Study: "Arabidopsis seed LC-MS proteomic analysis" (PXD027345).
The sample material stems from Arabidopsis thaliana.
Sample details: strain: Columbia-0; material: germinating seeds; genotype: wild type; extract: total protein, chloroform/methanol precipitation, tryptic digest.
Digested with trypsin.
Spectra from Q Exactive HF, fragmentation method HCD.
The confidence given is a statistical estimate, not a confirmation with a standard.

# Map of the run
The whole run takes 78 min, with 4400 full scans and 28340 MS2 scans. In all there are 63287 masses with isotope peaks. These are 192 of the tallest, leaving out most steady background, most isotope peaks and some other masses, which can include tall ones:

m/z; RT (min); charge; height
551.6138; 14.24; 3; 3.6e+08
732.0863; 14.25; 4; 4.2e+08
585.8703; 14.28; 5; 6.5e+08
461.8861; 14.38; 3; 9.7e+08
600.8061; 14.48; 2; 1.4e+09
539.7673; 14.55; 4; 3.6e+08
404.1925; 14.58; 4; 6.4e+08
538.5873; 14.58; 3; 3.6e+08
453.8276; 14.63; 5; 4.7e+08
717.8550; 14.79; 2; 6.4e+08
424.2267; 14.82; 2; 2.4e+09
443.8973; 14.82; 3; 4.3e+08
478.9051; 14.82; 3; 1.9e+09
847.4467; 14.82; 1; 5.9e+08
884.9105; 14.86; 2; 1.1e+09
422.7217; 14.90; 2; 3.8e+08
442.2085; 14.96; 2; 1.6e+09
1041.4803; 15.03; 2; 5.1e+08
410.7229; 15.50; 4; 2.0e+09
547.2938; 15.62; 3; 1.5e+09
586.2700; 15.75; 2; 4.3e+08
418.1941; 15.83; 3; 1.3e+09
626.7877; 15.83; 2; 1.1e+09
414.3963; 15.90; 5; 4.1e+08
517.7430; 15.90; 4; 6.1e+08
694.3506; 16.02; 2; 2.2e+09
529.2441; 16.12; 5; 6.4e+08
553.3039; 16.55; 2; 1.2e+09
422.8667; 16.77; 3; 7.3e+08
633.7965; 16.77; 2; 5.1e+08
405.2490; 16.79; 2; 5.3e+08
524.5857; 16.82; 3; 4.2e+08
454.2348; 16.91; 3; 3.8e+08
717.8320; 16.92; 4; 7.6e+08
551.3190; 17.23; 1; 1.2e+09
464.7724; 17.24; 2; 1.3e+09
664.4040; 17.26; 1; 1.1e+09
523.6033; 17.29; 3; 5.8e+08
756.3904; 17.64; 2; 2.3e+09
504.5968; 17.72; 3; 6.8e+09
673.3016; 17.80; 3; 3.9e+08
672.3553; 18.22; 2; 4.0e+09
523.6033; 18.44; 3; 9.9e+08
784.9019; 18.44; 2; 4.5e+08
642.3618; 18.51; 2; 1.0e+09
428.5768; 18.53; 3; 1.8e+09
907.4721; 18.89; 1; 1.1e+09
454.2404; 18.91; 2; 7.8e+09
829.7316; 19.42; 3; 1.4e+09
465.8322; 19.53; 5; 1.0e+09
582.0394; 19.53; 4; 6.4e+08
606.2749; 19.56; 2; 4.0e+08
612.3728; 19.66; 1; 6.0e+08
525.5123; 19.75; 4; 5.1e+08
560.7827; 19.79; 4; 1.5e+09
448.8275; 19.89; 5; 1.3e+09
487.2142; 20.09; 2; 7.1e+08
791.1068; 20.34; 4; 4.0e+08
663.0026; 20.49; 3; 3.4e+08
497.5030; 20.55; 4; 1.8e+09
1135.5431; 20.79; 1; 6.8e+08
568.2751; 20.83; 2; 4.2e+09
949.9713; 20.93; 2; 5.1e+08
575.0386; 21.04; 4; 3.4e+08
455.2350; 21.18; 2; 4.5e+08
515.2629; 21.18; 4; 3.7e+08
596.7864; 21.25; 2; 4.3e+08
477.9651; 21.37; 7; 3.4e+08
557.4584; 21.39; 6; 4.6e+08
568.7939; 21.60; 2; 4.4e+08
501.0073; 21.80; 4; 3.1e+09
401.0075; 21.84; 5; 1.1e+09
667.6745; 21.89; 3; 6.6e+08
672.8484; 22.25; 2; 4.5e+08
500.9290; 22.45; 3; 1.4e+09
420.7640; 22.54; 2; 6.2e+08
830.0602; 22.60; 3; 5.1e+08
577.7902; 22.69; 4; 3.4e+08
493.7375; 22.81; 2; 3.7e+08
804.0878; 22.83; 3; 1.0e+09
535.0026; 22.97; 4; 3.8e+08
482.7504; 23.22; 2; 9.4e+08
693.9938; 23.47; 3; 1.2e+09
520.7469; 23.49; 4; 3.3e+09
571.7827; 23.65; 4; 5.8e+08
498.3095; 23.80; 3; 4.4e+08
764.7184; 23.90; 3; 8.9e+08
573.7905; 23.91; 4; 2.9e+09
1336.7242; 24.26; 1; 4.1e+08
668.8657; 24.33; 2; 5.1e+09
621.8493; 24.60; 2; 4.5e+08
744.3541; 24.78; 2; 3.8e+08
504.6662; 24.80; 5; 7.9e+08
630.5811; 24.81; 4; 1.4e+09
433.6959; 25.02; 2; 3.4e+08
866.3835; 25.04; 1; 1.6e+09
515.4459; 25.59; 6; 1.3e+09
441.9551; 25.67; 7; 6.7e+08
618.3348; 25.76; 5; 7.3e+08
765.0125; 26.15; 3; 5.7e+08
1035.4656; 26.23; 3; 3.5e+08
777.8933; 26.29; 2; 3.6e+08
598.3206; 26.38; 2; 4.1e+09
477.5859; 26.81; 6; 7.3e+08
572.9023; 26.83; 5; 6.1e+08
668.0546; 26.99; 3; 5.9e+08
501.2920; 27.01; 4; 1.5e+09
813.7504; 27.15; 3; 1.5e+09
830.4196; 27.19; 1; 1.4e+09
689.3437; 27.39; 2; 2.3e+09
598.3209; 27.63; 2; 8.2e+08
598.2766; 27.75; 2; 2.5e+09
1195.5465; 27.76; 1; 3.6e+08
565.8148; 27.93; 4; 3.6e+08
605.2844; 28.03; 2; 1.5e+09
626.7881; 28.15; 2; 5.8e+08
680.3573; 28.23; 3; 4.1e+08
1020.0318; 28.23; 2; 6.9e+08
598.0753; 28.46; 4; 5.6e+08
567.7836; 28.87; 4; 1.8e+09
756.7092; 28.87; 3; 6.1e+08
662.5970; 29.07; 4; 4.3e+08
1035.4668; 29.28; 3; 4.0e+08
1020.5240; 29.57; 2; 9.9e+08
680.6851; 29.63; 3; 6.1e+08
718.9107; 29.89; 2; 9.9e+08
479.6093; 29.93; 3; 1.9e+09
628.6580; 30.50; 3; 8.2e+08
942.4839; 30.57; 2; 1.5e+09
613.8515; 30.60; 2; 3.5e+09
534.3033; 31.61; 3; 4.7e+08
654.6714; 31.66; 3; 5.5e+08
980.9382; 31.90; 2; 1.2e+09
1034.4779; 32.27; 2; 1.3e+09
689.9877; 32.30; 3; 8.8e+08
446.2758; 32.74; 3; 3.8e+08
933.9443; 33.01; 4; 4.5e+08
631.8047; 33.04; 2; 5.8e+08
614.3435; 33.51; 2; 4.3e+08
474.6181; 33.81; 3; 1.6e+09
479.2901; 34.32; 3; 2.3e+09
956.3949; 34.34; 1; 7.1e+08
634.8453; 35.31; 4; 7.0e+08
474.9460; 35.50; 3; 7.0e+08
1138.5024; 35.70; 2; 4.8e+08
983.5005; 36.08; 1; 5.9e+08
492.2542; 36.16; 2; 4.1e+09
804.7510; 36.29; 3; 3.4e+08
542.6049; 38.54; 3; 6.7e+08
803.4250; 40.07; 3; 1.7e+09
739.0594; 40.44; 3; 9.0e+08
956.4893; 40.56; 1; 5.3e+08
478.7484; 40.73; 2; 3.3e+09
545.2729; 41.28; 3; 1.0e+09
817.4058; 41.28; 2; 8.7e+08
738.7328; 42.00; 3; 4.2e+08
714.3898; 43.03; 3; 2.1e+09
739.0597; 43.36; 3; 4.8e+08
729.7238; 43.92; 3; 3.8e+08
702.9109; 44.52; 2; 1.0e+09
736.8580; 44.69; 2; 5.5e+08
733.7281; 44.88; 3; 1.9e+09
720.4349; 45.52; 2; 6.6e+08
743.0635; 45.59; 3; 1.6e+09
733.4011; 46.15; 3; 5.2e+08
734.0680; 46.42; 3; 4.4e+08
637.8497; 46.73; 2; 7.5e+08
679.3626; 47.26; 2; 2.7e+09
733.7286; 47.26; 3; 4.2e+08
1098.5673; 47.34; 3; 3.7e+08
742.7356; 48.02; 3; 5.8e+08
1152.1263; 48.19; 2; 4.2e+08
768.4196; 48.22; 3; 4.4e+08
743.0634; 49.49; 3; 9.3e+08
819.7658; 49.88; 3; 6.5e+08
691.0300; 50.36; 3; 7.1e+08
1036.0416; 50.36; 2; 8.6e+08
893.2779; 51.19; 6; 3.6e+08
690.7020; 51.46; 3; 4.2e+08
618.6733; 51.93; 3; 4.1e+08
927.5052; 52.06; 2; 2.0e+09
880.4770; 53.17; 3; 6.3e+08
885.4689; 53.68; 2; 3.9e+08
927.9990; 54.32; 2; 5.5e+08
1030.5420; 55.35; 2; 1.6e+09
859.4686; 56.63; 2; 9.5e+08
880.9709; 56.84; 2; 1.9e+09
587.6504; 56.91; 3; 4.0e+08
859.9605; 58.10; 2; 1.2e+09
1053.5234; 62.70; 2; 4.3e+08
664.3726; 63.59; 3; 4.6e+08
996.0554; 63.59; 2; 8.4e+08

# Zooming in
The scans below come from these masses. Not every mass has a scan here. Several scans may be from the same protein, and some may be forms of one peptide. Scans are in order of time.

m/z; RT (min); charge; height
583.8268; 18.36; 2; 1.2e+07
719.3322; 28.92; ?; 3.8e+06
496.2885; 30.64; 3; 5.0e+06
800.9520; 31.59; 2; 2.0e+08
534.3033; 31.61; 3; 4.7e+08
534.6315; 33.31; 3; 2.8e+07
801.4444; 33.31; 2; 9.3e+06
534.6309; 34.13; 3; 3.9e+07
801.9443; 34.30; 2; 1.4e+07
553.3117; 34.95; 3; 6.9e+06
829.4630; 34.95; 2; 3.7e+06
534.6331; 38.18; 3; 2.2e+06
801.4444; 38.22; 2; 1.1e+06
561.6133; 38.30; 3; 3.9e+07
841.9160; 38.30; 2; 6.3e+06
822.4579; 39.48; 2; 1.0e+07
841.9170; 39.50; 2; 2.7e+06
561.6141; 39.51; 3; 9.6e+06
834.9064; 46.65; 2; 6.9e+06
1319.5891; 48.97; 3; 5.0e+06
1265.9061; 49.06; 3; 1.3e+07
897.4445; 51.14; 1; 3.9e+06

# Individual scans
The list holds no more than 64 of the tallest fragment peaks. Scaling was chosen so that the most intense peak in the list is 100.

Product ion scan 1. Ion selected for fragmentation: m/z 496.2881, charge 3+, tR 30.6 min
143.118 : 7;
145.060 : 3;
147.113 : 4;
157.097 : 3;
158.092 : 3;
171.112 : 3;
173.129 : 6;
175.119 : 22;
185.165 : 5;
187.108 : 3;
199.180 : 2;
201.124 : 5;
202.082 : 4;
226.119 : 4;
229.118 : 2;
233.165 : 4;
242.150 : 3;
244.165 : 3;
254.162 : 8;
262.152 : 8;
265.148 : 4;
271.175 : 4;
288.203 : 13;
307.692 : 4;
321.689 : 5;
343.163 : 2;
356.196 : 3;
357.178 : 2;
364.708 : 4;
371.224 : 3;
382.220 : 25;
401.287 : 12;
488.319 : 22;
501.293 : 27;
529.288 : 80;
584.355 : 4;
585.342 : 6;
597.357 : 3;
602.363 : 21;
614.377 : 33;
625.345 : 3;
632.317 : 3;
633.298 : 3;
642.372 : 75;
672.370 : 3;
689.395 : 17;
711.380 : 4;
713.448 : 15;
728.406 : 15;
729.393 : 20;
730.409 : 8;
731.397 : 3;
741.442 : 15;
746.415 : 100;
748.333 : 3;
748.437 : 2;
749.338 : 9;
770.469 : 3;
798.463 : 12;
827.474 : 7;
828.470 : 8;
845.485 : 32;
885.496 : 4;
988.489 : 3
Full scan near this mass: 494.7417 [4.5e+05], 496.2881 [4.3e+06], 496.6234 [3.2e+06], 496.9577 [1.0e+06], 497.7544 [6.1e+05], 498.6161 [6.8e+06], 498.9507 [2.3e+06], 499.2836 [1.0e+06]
Ranking:
1) RPQFLVGSNSLLR | near certain
Assignments:
  175.12 y1
  288.20 y2
  401.29 y3
  488.32 y4
  602.36 y5
  689.40 y6
  746.42 y7
  845.49 y8
  254.16 b2
  382.22 b3
  529.29 b4
  265.15 b4^2
  642.37 b5
  321.69 b5^2
  741.44 b6
  371.22 b6^2
  798.46 b7
  885.50 b8
  158.09 y1-NH3
  271.18 y2-NH3
  584.36 y5-H2O
  672.37 y6-NH3
  728.41 y7-H2O
  729.39 y7-NH3
  364.71 y7-H2O^2
  827.47 y8-H2O
  625.35 b5-NH3
  501.29 a4
  614.38 a5
  713.45 a6
  770.47 a7
  145.06 GS internal
  157.10 VG internal
  173.13 SL-CO internal
  201.12 SL internal
  202.08 SN internal
  226.12 PQ internal
  585.34 PQFLV internal

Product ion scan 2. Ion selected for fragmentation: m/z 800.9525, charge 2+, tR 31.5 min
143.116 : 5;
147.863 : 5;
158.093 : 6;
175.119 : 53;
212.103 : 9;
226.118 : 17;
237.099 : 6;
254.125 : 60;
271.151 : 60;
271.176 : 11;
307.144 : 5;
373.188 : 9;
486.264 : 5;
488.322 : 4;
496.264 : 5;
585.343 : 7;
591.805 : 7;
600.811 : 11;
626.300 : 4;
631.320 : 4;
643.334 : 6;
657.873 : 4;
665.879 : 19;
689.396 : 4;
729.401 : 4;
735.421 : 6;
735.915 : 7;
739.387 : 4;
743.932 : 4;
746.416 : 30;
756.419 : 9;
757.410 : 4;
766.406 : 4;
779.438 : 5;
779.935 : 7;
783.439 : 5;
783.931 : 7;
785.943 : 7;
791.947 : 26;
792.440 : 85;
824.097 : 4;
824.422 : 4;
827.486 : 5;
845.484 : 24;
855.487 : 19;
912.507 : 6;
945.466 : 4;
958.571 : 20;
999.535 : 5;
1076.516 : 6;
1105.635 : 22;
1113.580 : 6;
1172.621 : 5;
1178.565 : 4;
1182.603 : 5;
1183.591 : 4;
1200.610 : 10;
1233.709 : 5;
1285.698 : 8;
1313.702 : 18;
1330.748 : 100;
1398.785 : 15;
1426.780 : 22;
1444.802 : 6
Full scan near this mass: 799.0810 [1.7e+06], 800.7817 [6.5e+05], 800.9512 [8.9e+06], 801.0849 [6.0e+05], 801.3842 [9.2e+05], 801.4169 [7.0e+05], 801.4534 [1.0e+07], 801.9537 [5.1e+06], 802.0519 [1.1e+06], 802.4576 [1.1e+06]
Compared with scan 1, the neutral mass is about 114.05 Da heavier. The peaks in common include scan 1's y1, y4, y6, y7 and y8. Moved by the same mass: that scan's b3 to 496.26 (b4 here), b4 to 643.33 (b5 here), b5 to 756.42 (b6 here), b6 to 855.49 (b7 here), b7 to 912.51 (b8 here).
Ranking:
1) NRPQFLVGSNSLLR | near certain
Assignments:
  175.12 y1
  488.32 y4
  689.40 y6
  746.42 y7
  845.48 y8
  958.57 y9
  1105.64 y10
  1233.71 y11
  1330.75 y12
  665.88 y12^2
  743.93 y13^2
  271.15 b2
  496.26 b4
  643.33 b5
  756.42 b6
  855.49 b7
  912.51 b8
  999.54 b9
  1113.58 b10
  1200.61 b11
  600.81 b11^2
  1313.70 b12
  1426.78 b13
  158.09 y1-NH3
  271.18 y2-NH3
  585.34 y5-NH3
  827.49 y8-H2O
  735.42 y13-NH3^2
  254.13 b2-NH3
  626.30 b5-NH3
  739.39 b6-NH3
  1182.60 b11-H2O
  1183.59 b11-NH3
  591.81 b11-H2O^2
  1172.62 a11
  1285.70 a12
  1398.79 a13
  791.95 precursor-H2O^2
  792.44 precursor-NH3^2
  226.12 PQ internal
  373.19 PQF internal

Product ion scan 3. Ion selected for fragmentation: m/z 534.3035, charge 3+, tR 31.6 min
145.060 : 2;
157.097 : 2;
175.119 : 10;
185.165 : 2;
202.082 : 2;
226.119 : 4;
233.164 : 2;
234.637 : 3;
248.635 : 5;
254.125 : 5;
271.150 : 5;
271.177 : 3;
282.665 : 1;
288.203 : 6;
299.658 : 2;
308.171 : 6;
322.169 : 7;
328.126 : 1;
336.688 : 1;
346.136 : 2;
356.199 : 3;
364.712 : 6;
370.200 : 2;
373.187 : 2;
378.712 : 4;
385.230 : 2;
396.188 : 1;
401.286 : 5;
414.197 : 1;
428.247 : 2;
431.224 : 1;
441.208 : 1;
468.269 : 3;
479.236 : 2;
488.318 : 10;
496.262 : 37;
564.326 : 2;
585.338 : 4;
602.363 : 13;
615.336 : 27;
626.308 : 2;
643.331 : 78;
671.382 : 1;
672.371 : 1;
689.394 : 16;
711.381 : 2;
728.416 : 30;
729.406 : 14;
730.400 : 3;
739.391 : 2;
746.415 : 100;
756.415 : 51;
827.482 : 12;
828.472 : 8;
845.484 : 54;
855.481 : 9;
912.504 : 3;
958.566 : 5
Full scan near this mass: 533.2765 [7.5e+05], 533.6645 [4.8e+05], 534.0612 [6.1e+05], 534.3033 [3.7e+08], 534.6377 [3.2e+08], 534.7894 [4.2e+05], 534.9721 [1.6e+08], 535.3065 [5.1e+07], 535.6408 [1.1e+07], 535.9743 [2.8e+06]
The same neutral mass as scan 2, in a different charge state and at about the same time. Shared peaks include that scan's b7, b8, y1, y4, y6, y7, y8 and y9.
Ranking:
1) NRPQFLVGSNSLLR | near certain
Assignments:
  175.12 y1
  288.20 y2
  401.29 y3
  488.32 y4
  602.36 y5
  689.39 y6
  746.42 y7
  845.48 y8
  958.57 y9
  271.15 b2
  496.26 b4
  248.64 b4^2
  643.33 b5
  322.17 b5^2
  756.42 b6
  378.71 b6^2
  855.48 b7
  428.25 b7^2
  912.50 b8
  271.18 y2-NH3
  585.34 y5-NH3
  671.38 y6-H2O
  672.37 y6-NH3
  336.69 y6-NH3^2
  254.13 b2-NH3
  479.24 b4-NH3
  626.31 b5-NH3
  739.39 b6-NH3
  370.20 b6-NH3^2
  468.27 a4
  615.34 a5
  728.42 a6
  145.06 GS internal
  157.10 VG internal
  202.08 SN internal
  226.12 PQ internal
  346.14 GSNS internal
  373.19 PQF internal

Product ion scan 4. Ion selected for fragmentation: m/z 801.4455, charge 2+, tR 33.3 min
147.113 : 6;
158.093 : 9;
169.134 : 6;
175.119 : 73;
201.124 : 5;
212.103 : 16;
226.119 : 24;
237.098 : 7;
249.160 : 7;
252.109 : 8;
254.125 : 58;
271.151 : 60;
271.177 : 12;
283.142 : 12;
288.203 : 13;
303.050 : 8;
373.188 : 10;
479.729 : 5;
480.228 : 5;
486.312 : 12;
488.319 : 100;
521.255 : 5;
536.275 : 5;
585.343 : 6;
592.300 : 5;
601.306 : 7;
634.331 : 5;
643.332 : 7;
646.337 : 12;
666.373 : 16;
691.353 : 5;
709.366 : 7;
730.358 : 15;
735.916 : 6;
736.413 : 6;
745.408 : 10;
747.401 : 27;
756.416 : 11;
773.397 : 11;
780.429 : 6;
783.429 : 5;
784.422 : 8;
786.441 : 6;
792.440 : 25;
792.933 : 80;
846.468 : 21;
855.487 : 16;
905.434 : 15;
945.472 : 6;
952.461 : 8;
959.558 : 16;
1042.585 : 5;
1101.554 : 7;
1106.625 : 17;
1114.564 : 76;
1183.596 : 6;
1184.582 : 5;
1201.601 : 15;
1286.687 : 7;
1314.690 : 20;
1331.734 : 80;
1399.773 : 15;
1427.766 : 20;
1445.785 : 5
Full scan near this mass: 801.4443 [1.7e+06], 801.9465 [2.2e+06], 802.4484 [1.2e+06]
Relative to scan 2, this peptide measures about 0.99 Da heavier. The peaks in common include scan 2's b2, b5, b6, b7, y1 and y4. Shifted by that mass, divided by the ion's charge: that scan's b10 to 1114.56, b11 to 1201.60, b11^2 to 601.31, b12 to 1314.69, b13 to 1427.77.
Ranking:
1) NRPQFLVGSN[+0.9840]SLLR | near certain
Assignments:
  175.12 y1
  288.20 y2
  488.32 y4
  747.40 y7
  846.47 y8
  959.56 y9
  1106.63 y10
  1331.73 y12
  666.37 y12^2
  271.15 b2
  643.33 b5
  756.42 b6
  855.49 b7
  1114.56 b10
  1201.60 b11
  601.31 b11^2
  1314.69 b12
  1427.77 b13
  158.09 y1-NH3
  271.18 y2-NH3
  254.13 b2-NH3
  1183.60 b11-H2O
  1184.58 b11-NH3
  592.30 b11-H2O^2
  1286.69 a12
  1399.77 a13
  792.44 precursor-H2O^2
  792.93 precursor-NH3^2
  201.12 SL internal
  226.12 PQ internal
  373.19 PQF internal
  585.34 PQFLV internal

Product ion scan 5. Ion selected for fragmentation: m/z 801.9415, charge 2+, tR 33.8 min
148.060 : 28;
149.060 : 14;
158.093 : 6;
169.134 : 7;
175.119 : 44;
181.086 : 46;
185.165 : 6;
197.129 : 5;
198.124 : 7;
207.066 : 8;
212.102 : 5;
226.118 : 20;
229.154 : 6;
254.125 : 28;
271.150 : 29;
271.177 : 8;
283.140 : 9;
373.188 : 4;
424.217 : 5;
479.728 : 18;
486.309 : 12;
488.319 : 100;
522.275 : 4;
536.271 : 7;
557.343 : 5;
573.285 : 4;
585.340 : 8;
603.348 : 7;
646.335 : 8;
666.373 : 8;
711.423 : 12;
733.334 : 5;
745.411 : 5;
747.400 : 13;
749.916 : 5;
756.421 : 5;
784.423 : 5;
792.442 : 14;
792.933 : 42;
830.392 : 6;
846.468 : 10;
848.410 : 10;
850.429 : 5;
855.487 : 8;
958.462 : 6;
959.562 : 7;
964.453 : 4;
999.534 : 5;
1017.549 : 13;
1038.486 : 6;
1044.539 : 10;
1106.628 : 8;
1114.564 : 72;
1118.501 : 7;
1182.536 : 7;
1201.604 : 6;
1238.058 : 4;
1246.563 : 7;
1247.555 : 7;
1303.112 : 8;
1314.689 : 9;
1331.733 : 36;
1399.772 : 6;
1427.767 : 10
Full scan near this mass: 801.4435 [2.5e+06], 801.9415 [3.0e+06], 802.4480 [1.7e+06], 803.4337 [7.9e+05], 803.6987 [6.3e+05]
Ranking:
1) NRPQFLVGSN[+0.9840]SLLR via the M+1 peak | very likely
Assignments:
  175.12 y1
  488.32 y4
  603.35 y5
  747.40 y7
  846.47 y8
  959.56 y9
  1106.63 y10
  1331.73 y12
  666.37 y12^2
  271.15 b2
  756.42 b6
  855.49 b7
  999.53 b9
  1114.56 b10
  1201.60 b11
  1314.69 b12
  1427.77 b13
  158.09 y1-NH3
  271.18 y2-NH3
  585.34 y5-H2O
  254.13 b2-NH3
  1399.77 a13
  792.44 precursor-H2O^2
  792.93 precursor-NH3^2
  198.12 PQ-CO internal
  226.12 PQ internal
  373.19 PQF internal

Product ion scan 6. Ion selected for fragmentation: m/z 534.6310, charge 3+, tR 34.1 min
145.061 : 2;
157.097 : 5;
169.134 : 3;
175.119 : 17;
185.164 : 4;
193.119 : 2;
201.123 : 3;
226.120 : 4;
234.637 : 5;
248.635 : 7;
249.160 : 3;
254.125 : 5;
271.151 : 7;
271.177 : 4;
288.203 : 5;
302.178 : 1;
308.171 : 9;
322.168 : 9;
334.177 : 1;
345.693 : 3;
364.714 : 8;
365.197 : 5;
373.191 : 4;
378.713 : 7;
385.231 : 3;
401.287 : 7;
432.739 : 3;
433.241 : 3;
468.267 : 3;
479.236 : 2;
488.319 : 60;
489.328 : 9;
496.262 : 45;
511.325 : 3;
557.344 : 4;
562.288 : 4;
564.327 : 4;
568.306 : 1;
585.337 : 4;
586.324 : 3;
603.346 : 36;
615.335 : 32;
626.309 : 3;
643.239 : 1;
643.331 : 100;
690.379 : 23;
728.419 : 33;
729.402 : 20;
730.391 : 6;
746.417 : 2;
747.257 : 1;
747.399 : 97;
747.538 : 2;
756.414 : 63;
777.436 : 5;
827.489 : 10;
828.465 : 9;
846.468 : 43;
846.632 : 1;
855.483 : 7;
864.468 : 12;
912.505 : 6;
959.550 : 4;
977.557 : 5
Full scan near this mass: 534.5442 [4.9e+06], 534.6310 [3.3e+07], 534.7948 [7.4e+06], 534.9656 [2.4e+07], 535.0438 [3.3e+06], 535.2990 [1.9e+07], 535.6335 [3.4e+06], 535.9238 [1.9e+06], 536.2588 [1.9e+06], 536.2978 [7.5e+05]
Same neutral mass as scan 4, at another charge. Recurring here: that scan's b6, b7, y1, y2, y4, y7, y8 and y9.
Ranking:
1) NRPQFLVGSN[+0.9840]SLLR | near certain
Assignments:
  175.12 y1
  288.20 y2
  401.29 y3
  488.32 y4
  603.35 y5
  302.18 y5^2
  690.38 y6
  345.69 y6^2
  747.40 y7
  846.47 y8
  959.55 y9
  271.15 b2
  496.26 b4
  248.64 b4^2
  643.33 b5
  322.17 b5^2
  756.41 b6
  378.71 b6^2
  855.48 b7
  912.51 b8
  271.18 y2-NH3
  585.34 y5-H2O
  586.32 y5-NH3
  365.20 y7-H2O^2
  828.47 y8-H2O
  254.13 b2-NH3
  479.24 b4-NH3
  626.31 b5-NH3
  468.27 a4
  615.34 a5
  728.42 a6
  827.49 a7
  145.06 GS internal
  157.10 VG internal
  201.12 SL internal
  226.12 PQ internal

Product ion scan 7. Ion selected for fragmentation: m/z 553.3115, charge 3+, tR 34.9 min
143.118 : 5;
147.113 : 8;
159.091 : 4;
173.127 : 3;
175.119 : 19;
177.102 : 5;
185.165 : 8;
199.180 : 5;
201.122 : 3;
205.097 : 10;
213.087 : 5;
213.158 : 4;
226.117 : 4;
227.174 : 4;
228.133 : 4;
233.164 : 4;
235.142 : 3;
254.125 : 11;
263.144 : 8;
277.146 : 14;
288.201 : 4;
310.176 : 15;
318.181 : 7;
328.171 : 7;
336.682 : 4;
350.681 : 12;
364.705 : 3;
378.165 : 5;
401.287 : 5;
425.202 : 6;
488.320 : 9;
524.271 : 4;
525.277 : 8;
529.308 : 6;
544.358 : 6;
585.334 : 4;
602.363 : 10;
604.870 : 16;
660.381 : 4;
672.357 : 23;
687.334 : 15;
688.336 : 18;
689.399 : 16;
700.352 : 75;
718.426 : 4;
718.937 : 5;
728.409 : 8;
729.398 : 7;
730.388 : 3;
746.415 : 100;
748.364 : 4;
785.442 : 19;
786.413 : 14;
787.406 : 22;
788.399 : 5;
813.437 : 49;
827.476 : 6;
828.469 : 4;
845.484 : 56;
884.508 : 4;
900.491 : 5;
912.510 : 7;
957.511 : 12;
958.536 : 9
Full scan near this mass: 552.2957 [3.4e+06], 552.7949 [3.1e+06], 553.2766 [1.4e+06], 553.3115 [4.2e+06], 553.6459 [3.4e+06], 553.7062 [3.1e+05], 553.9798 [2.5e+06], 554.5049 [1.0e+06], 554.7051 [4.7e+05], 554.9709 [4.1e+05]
Against scan 2, this peptide measures about 57.02 Da heavier. The peaks in common include scan 2's y1, y4, y6, y7 and y8. Moved by the same mass: that scan's b2 to 328.17, b5 to 700.35, b6 to 813.44, b7 to 912.51.
Ranking:
1) [+57.0215]-NRPQFLVGSNSLLR | likely
Assignments:
  175.12 y1
  288.20 y2
  401.29 y3
  488.32 y4
  602.36 y5
  689.40 y6
  746.42 y7
  845.48 y8
  328.17 b2
  277.15 b4^2
  700.35 b5
  350.68 b5^2
  813.44 b6
  912.51 b7
  585.33 y5-NH3
  728.41 y7-H2O
  364.71 y7-H2O^2
  827.48 y8-H2O
  672.36 a5
  785.44 a6
  884.51 a7
  173.13 SL-CO internal
  185.17 LV-CO internal
  199.18 LL-CO internal
  201.12 SL internal
  213.16 LV internal
  226.12 PQ internal
  227.17 LL internal

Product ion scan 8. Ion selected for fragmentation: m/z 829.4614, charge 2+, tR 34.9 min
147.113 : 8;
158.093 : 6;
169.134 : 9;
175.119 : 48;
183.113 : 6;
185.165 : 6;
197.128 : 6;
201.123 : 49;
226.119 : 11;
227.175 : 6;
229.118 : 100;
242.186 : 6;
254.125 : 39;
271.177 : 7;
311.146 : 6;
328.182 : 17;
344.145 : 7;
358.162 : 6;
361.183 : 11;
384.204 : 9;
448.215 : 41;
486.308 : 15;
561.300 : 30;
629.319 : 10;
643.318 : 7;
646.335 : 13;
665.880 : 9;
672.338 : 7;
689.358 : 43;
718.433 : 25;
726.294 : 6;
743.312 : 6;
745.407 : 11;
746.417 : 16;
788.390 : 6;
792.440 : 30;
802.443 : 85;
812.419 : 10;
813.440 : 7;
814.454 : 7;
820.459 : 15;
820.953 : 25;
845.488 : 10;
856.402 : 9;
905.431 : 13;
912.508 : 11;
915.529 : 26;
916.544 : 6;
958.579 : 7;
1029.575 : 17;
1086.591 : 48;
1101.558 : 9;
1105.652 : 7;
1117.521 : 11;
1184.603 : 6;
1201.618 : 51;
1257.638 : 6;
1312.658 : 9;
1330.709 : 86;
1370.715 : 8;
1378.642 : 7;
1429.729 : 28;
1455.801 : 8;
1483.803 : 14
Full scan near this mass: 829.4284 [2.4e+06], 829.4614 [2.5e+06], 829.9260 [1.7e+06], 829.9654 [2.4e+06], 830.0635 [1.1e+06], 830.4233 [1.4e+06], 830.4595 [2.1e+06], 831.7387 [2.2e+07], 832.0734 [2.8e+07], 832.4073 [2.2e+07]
Ranking:
1) [+57.0215]-NRPQFLVGSNSLLR | long shot
Assignments:
  175.12 y1
  746.42 y7
  845.49 y8
  958.58 y9
  1105.65 y10
  665.88 y12^2
  813.44 b6
  912.51 b7
  1257.64 b11
  629.32 b11^2
  1370.72 b12
  1483.80 b13
  158.09 y1-NH3
  271.18 y2-NH3
  311.15 b2-NH3
  1455.80 a13
  820.46 precursor-H2O^2
  820.95 precursor-NH3^2

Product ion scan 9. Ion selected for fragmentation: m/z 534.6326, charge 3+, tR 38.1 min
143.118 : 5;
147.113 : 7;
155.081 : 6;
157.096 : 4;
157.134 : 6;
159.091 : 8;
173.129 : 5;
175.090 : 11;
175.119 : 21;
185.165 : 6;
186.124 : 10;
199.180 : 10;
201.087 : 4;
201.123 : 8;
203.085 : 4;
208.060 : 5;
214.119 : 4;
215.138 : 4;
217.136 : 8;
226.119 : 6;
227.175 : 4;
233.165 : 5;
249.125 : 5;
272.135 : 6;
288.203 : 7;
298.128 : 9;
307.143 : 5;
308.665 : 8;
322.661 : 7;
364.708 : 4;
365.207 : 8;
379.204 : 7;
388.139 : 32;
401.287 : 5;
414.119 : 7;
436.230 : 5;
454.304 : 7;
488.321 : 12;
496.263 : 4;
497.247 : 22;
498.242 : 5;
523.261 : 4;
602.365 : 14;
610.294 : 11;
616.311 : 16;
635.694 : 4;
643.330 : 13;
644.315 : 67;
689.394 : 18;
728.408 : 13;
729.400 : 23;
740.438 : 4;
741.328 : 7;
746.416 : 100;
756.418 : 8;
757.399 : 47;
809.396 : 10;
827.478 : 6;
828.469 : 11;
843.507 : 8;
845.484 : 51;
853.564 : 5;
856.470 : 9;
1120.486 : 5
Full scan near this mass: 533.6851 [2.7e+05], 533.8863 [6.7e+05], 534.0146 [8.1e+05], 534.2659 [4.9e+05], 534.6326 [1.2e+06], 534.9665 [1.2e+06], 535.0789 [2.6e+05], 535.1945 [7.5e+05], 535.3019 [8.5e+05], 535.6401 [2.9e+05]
Same neutral mass as scan 4, in a different charge state, but 5 min later. A modification may sit on another residue here, which would move the fragments between the two sites. Shared peaks include scan 4's y1, y2 and y4.
Ranking:
1) N[+0.9840]RPQFLVGSNSLLR | very likely
Assignments:
  175.12 y1
  288.20 y2
  401.29 y3
  488.32 y4
  602.37 y5
  689.39 y6
  746.42 y7
  845.48 y8
  272.14 b2
  497.25 b4
  249.13 b4^2
  644.32 b5
  322.66 b5^2
  757.40 b6
  379.20 b6^2
  856.47 b7
  728.41 y7-H2O
  364.71 y7-H2O^2
  827.48 y8-H2O
  729.40 a6
  828.47 a7
  157.10 VG internal
  173.13 SL-CO internal
  199.18 LL-CO internal
  201.12 SL internal
  226.12 PQ internal
  227.18 LL internal

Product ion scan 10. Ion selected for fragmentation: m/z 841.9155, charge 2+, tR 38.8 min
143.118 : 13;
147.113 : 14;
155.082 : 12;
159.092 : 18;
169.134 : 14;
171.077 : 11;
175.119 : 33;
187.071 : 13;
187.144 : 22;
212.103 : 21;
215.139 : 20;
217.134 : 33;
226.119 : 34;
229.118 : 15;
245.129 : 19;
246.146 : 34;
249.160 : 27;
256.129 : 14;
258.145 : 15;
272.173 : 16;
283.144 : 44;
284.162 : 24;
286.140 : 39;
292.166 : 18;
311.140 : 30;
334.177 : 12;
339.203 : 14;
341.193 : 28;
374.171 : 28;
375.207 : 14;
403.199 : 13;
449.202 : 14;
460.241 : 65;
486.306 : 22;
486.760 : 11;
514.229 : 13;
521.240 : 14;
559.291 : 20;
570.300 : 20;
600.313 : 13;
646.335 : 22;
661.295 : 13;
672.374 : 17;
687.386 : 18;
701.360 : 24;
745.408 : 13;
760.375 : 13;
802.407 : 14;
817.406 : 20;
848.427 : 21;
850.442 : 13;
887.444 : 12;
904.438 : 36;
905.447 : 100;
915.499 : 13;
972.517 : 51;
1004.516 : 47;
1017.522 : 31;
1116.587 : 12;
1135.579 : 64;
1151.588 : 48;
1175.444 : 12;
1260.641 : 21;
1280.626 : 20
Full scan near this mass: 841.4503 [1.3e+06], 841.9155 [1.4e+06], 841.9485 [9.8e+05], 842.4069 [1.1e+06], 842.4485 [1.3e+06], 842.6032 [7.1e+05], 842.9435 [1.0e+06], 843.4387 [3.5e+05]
Ranking:
1) TGPFEFVGFTTSAH[+57.0215]K | very likely
Assignments:
  147.11 y1
  341.19 y2
  600.31 y5
  701.36 y6
  848.43 y7
  905.45 y8
  1004.52 y9
  1151.59 y10
  1280.63 y11
  256.13 b3
  403.20 b4
  887.44 y8-H2O
  514.23 b5-H2O
  661.30 b6-H2O
  374.17 PFE internal
  521.24 PFEF internal

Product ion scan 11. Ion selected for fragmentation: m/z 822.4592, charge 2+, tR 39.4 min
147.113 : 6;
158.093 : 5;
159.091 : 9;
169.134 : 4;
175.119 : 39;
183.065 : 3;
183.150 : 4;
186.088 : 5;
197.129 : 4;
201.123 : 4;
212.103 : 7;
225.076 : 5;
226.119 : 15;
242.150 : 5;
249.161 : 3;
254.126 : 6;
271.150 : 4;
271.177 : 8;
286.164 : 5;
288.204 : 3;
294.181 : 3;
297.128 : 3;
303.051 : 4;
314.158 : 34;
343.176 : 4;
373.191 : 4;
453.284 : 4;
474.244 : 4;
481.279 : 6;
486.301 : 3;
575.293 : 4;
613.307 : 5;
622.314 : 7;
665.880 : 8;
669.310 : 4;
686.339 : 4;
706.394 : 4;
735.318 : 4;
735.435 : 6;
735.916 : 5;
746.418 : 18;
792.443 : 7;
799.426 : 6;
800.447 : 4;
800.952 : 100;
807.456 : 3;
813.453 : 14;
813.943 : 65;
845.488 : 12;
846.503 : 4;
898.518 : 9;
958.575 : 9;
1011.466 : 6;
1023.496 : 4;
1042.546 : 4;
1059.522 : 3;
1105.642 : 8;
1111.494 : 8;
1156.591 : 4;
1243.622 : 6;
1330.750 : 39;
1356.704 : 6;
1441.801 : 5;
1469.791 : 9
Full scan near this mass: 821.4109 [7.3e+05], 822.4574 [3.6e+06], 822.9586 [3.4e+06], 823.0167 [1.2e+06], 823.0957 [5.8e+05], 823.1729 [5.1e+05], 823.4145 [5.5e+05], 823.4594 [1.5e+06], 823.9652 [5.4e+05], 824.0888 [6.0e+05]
Compared with scan 2, this peptide measures about 43.01 Da heavier. The peaks in common include scan 2's y1, y7, y8, y9, y10, y12 and y12^2. Moved by the same mass: scan 2's b2 to 314.16, b5 to 686.34, b6 to 799.43, b9 to 1042.55, b10 to 1156.59.
Ranking:
1) [+43.0058]-NRPQFLVGSNSLLR | likely
Assignments:
  175.12 y1
  288.20 y2
  746.42 y7
  845.49 y8
  958.58 y9
  1105.64 y10
  1330.75 y12
  665.88 y12^2
  314.16 b2
  686.34 b5
  799.43 b6
  1042.55 b9
  1156.59 b10
  1243.62 b11
  622.31 b11^2
  1356.70 b12
  1469.79 b13
  158.09 y1-NH3
  271.18 y2-NH3
  297.13 b2-NH3
  669.31 b5-NH3
  613.31 b11-H2O^2
  286.16 a2
  1441.80 a13
  813.45 precursor-H2O^2
  813.94 precursor-NH3^2
  201.12 SL internal
  226.12 PQ internal
  373.19 PQF internal

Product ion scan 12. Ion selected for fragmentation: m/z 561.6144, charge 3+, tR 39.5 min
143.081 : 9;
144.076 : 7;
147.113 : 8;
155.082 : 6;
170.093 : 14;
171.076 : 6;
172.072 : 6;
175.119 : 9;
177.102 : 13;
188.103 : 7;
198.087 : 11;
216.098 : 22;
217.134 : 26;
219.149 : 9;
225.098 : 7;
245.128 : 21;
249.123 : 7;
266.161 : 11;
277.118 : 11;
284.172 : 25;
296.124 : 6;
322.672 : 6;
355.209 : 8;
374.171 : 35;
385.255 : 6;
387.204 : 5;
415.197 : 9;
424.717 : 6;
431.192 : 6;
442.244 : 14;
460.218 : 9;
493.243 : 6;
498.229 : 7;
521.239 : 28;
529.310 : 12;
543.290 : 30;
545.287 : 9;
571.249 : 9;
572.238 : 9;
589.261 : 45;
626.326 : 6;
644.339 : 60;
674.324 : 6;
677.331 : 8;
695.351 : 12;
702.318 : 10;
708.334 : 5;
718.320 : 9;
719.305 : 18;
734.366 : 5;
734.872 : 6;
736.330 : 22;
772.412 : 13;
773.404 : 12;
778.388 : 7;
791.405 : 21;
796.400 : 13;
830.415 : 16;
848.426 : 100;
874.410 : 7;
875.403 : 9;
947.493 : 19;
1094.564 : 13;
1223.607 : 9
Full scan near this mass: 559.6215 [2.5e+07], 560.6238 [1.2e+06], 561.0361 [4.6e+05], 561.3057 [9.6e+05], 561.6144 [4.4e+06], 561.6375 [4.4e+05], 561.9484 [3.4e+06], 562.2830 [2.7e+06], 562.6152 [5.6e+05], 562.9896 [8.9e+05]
Ranking:
1) [+57.0215]-TGPFEFVGFTTSAHK | likely
Assignments:
  147.11 y1
  284.17 y2
  355.21 y3
  442.24 y4
  543.29 y5
  644.34 y6
  322.67 y6^2
  791.41 y7
  848.43 y8
  424.72 y8^2
  947.49 y9
  1094.56 y10
  1223.61 y11
  734.37 y13^2
  216.10 b2
  460.22 b4
  589.26 b5
  736.33 b6
  266.16 y2-H2O
  626.33 y6-H2O
  387.20 y7-H2O^2
  830.42 y8-H2O
  677.33 y12-NH3^2
  198.09 b2-H2O
  571.25 b5-H2O
  718.32 b6-H2O
  874.41 b8-H2O
  188.10 a2
  708.33 a6
  155.08 GP internal
  217.13 PF-CO internal
  245.13 PF internal
  249.12 FT internal
  277.12 FE internal
  374.17 PFE internal
  431.19 GPFE internal
  521.24 PFEF internal
  734.87 y13^2 iso1

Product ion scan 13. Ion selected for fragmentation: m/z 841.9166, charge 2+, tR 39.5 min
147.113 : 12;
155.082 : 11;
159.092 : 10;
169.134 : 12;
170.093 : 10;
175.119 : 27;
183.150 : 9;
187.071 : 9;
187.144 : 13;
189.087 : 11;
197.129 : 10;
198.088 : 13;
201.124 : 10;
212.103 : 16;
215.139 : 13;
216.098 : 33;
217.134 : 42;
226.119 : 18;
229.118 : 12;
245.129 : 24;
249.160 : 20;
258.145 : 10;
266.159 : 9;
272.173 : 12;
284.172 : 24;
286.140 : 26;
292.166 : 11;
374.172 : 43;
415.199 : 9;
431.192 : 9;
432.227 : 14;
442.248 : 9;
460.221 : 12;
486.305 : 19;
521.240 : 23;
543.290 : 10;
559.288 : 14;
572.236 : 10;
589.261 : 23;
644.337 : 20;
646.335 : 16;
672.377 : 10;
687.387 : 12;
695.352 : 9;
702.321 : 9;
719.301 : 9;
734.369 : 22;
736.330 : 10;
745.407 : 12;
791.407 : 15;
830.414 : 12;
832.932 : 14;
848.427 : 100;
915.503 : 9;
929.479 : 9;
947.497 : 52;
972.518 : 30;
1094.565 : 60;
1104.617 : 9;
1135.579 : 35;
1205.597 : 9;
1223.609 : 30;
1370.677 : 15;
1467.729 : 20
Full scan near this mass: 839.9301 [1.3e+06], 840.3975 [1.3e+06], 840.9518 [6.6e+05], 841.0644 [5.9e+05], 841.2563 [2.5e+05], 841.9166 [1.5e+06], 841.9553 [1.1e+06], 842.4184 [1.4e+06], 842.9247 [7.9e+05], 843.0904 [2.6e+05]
Ranking:
1) [+57.0215]-TGPFEFVGFTTSAHK | likely
Assignments:
  147.11 y1
  284.17 y2
  543.29 y5
  644.34 y6
  791.41 y7
  848.43 y8
  947.50 y9
  1094.57 y10
  1223.61 y11
  1370.68 y12
  1467.73 y13
  734.37 y13^2
  216.10 b2
  460.22 b4
  589.26 b5
  736.33 b6
  266.16 y2-H2O
  830.41 y8-H2O
  929.48 y9-H2O
  1205.60 y11-H2O
  198.09 b2-H2O
  432.23 a4
  155.08 GP internal
  189.09 TS internal
  217.13 PF-CO internal
  245.13 PF internal
  374.17 PFE internal
  431.19 GPFE internal
  521.24 PFEF internal

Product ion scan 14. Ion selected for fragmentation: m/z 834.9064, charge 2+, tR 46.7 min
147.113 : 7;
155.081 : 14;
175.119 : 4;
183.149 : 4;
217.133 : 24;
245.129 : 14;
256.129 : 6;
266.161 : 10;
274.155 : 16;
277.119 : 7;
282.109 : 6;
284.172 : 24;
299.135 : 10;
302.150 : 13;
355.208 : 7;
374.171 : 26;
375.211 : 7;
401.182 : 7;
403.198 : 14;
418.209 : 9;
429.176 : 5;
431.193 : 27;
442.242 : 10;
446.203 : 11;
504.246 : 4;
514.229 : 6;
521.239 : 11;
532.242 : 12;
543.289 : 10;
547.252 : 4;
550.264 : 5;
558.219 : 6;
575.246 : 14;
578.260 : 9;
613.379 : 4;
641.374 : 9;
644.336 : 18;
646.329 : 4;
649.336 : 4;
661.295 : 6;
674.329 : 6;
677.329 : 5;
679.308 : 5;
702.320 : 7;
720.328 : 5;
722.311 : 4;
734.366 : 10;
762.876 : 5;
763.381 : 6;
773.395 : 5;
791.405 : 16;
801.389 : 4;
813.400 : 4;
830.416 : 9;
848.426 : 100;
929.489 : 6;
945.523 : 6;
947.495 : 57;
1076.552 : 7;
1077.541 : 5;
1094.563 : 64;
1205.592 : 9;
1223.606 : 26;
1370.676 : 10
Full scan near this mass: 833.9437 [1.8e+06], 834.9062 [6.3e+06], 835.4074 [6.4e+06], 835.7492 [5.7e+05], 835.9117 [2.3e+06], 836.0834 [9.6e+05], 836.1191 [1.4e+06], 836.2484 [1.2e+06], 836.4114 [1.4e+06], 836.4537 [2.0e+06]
Ranking:
1) [+43.0058]-TGPFEFVGFTTSAHK | very likely
Assignments:
  147.11 y1
  284.17 y2
  355.21 y3
  442.24 y4
  543.29 y5
  644.34 y6
  791.41 y7
  848.43 y8
  947.50 y9
  1094.56 y10
  1223.61 y11
  1370.68 y12
  734.37 y13^2
  762.88 y14^2
  299.14 b3
  446.20 b4
  575.25 b5
  722.31 b6
  266.16 y2-H2O
  773.40 y7-H2O
  830.42 y8-H2O
  929.49 y9-H2O
  1076.55 y10-H2O
  1077.54 y10-NH3
  1205.59 y11-H2O
  677.33 y12-NH3^2
  418.21 a4
  547.25 a5
  155.08 GP internal
  217.13 PF-CO internal
  245.13 PF internal
  277.12 FE internal
  302.15 GPF internal
  374.17 PFE internal
  431.19 GPFE internal
  521.24 PFEF internal
  763.38 y14^2 iso1

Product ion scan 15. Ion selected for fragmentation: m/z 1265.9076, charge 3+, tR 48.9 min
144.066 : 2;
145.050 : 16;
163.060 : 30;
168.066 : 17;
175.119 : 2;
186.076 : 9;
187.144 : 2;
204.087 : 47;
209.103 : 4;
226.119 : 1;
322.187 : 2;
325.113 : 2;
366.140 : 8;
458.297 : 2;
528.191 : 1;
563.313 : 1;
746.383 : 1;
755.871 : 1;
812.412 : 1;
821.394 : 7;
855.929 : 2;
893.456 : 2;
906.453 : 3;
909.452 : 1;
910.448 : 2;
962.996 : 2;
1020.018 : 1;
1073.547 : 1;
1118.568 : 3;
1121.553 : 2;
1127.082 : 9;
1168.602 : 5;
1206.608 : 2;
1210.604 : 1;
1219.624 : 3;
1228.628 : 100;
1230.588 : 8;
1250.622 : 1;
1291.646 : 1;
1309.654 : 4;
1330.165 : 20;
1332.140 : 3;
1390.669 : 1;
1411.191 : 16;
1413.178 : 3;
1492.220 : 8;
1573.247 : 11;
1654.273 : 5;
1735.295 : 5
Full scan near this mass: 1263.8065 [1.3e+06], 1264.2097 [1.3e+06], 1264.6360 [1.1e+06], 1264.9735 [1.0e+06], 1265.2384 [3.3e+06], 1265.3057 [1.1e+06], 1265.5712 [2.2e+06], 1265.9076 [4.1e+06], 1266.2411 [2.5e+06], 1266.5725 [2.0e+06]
Ranking:
1) TLN[+1540.5285]LTSLSIAFGVDEETMRR via the M+2 peak | very likely
Assignments:
  175.12 y1
  563.31 y4
  821.39 y6
  755.87 y13^2
  812.41 y14^2
  855.93 y15^2
  906.45 y16^2
  963.00 y17^2
  1020.02 y18^2
  187.14 a2
  144.07 oxonium HexNAc fragment
  168.07 oxonium HexNAc-2H2O
  186.08 oxonium HexNAc-H2O
  204.09 oxonium HexNAc
  366.14 oxonium HexHexNAc
  528.19 oxonium Hex2HexNAc
  1127.08 Y0^2
  1228.63 Y1^2
  1330.17 Y2^2
  1411.19 Y3^2
  1492.22 Y4^2
  1573.25 Y5^2

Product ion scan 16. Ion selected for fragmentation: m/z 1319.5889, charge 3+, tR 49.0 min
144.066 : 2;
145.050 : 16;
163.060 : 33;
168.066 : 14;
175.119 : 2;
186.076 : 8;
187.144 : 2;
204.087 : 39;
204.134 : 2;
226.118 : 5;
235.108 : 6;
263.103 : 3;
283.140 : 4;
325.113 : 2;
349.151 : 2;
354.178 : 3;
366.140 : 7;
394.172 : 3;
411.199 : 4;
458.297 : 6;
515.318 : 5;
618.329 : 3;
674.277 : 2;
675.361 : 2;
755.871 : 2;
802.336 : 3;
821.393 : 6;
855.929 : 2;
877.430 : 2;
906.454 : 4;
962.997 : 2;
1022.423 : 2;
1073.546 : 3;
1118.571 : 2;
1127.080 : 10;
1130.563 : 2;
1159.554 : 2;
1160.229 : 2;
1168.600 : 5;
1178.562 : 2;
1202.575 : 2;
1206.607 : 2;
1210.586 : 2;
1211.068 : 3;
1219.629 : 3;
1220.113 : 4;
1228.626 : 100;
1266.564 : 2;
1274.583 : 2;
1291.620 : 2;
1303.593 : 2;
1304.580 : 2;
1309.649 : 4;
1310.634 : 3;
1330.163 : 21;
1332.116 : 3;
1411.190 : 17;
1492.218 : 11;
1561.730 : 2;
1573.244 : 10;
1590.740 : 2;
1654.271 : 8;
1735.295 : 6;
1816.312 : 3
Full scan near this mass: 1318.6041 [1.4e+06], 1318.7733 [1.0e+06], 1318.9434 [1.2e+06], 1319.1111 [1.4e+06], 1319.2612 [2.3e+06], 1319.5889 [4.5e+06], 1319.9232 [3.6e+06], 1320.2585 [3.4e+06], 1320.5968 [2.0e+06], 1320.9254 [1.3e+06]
Ranking:
1) TLN[+1702.5813]LTSLSIAFGVDEETMRR via the M+1 peak | very likely
Assignments:
  175.12 y1
  821.39 y6
  411.20 y6^2
  1310.63 y11
  755.87 y13^2
  855.93 y15^2
  906.45 y16^2
  963.00 y17^2
  187.14 a2
  144.07 oxonium HexNAc fragment
  168.07 oxonium HexNAc-2H2O
  186.08 oxonium HexNAc-H2O
  204.09 oxonium HexNAc
  366.14 oxonium HexHexNAc
  1127.08 Y0^2
  1228.63 Y1^2
  1330.16 Y2^2
  1411.19 Y3^2
  1492.22 Y4^2
  1573.24 Y5^2

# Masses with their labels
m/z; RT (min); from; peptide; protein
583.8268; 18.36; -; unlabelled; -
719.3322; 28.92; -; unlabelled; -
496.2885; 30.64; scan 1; RPQFLVGSNSLLR; At2g28490
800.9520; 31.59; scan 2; NRPQFLVGSNSLLR; At2g28490
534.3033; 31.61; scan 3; NRPQFLVGSNSLLR; At2g28490
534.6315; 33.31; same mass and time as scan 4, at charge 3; NRPQFLVGSN[+0.9840]SLLR; At2g28490
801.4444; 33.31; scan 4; NRPQFLVGSN[+0.9840]SLLR; At2g28490
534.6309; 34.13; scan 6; NRPQFLVGSN[+0.9840]SLLR; At2g28490
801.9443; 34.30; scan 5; NRPQFLVGSN[+0.9840]SLLR via the M+1 peak; At2g28490
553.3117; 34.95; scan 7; [+57.0215]-NRPQFLVGSNSLLR (uncertain); At2g28490, if the peptide is right
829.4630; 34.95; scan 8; [+57.0215]-NRPQFLVGSNSLLR (only a guess); At2g28490, if the peptide is right
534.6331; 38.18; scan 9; N[+0.9840]RPQFLVGSNSLLR; At2g28490
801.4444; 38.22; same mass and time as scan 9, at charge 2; N[+0.9840]RPQFLVGSNSLLR; At2g28490
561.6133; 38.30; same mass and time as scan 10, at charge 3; TGPFEFVGFTTSAH[+57.0215]K; At2g28490
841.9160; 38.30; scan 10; TGPFEFVGFTTSAH[+57.0215]K; At2g28490
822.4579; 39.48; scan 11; [+43.0058]-NRPQFLVGSNSLLR (uncertain); At2g28490, if the peptide is right
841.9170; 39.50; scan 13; [+57.0215]-TGPFEFVGFTTSAHK (uncertain); At2g28490, if the peptide is right
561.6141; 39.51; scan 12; [+57.0215]-TGPFEFVGFTTSAHK (uncertain); At2g28490, if the peptide is right
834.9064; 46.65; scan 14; [+43.0058]-TGPFEFVGFTTSAHK; At2g28490
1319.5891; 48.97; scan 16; TLN[+1702.5813]LTSLSIAFGVDEETMRR via the M+1 peak; At2g28490
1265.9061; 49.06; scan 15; TLN[+1540.5285]LTSLSIAFGVDEETMRR via the M+2 peak; At2g28490
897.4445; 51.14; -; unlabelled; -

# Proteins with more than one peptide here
- Scans 1, 2, 3, 4, 5, 6, 9, 10, 14, 15 and 16: 4 peptides of Vicilin-like seed storage protein At2g28490 (At2g28490, Q9SK09). These scans cover residues 433-481 of its 511 residues. Scans 7, 8, 11, 12 and 13 may belong here too.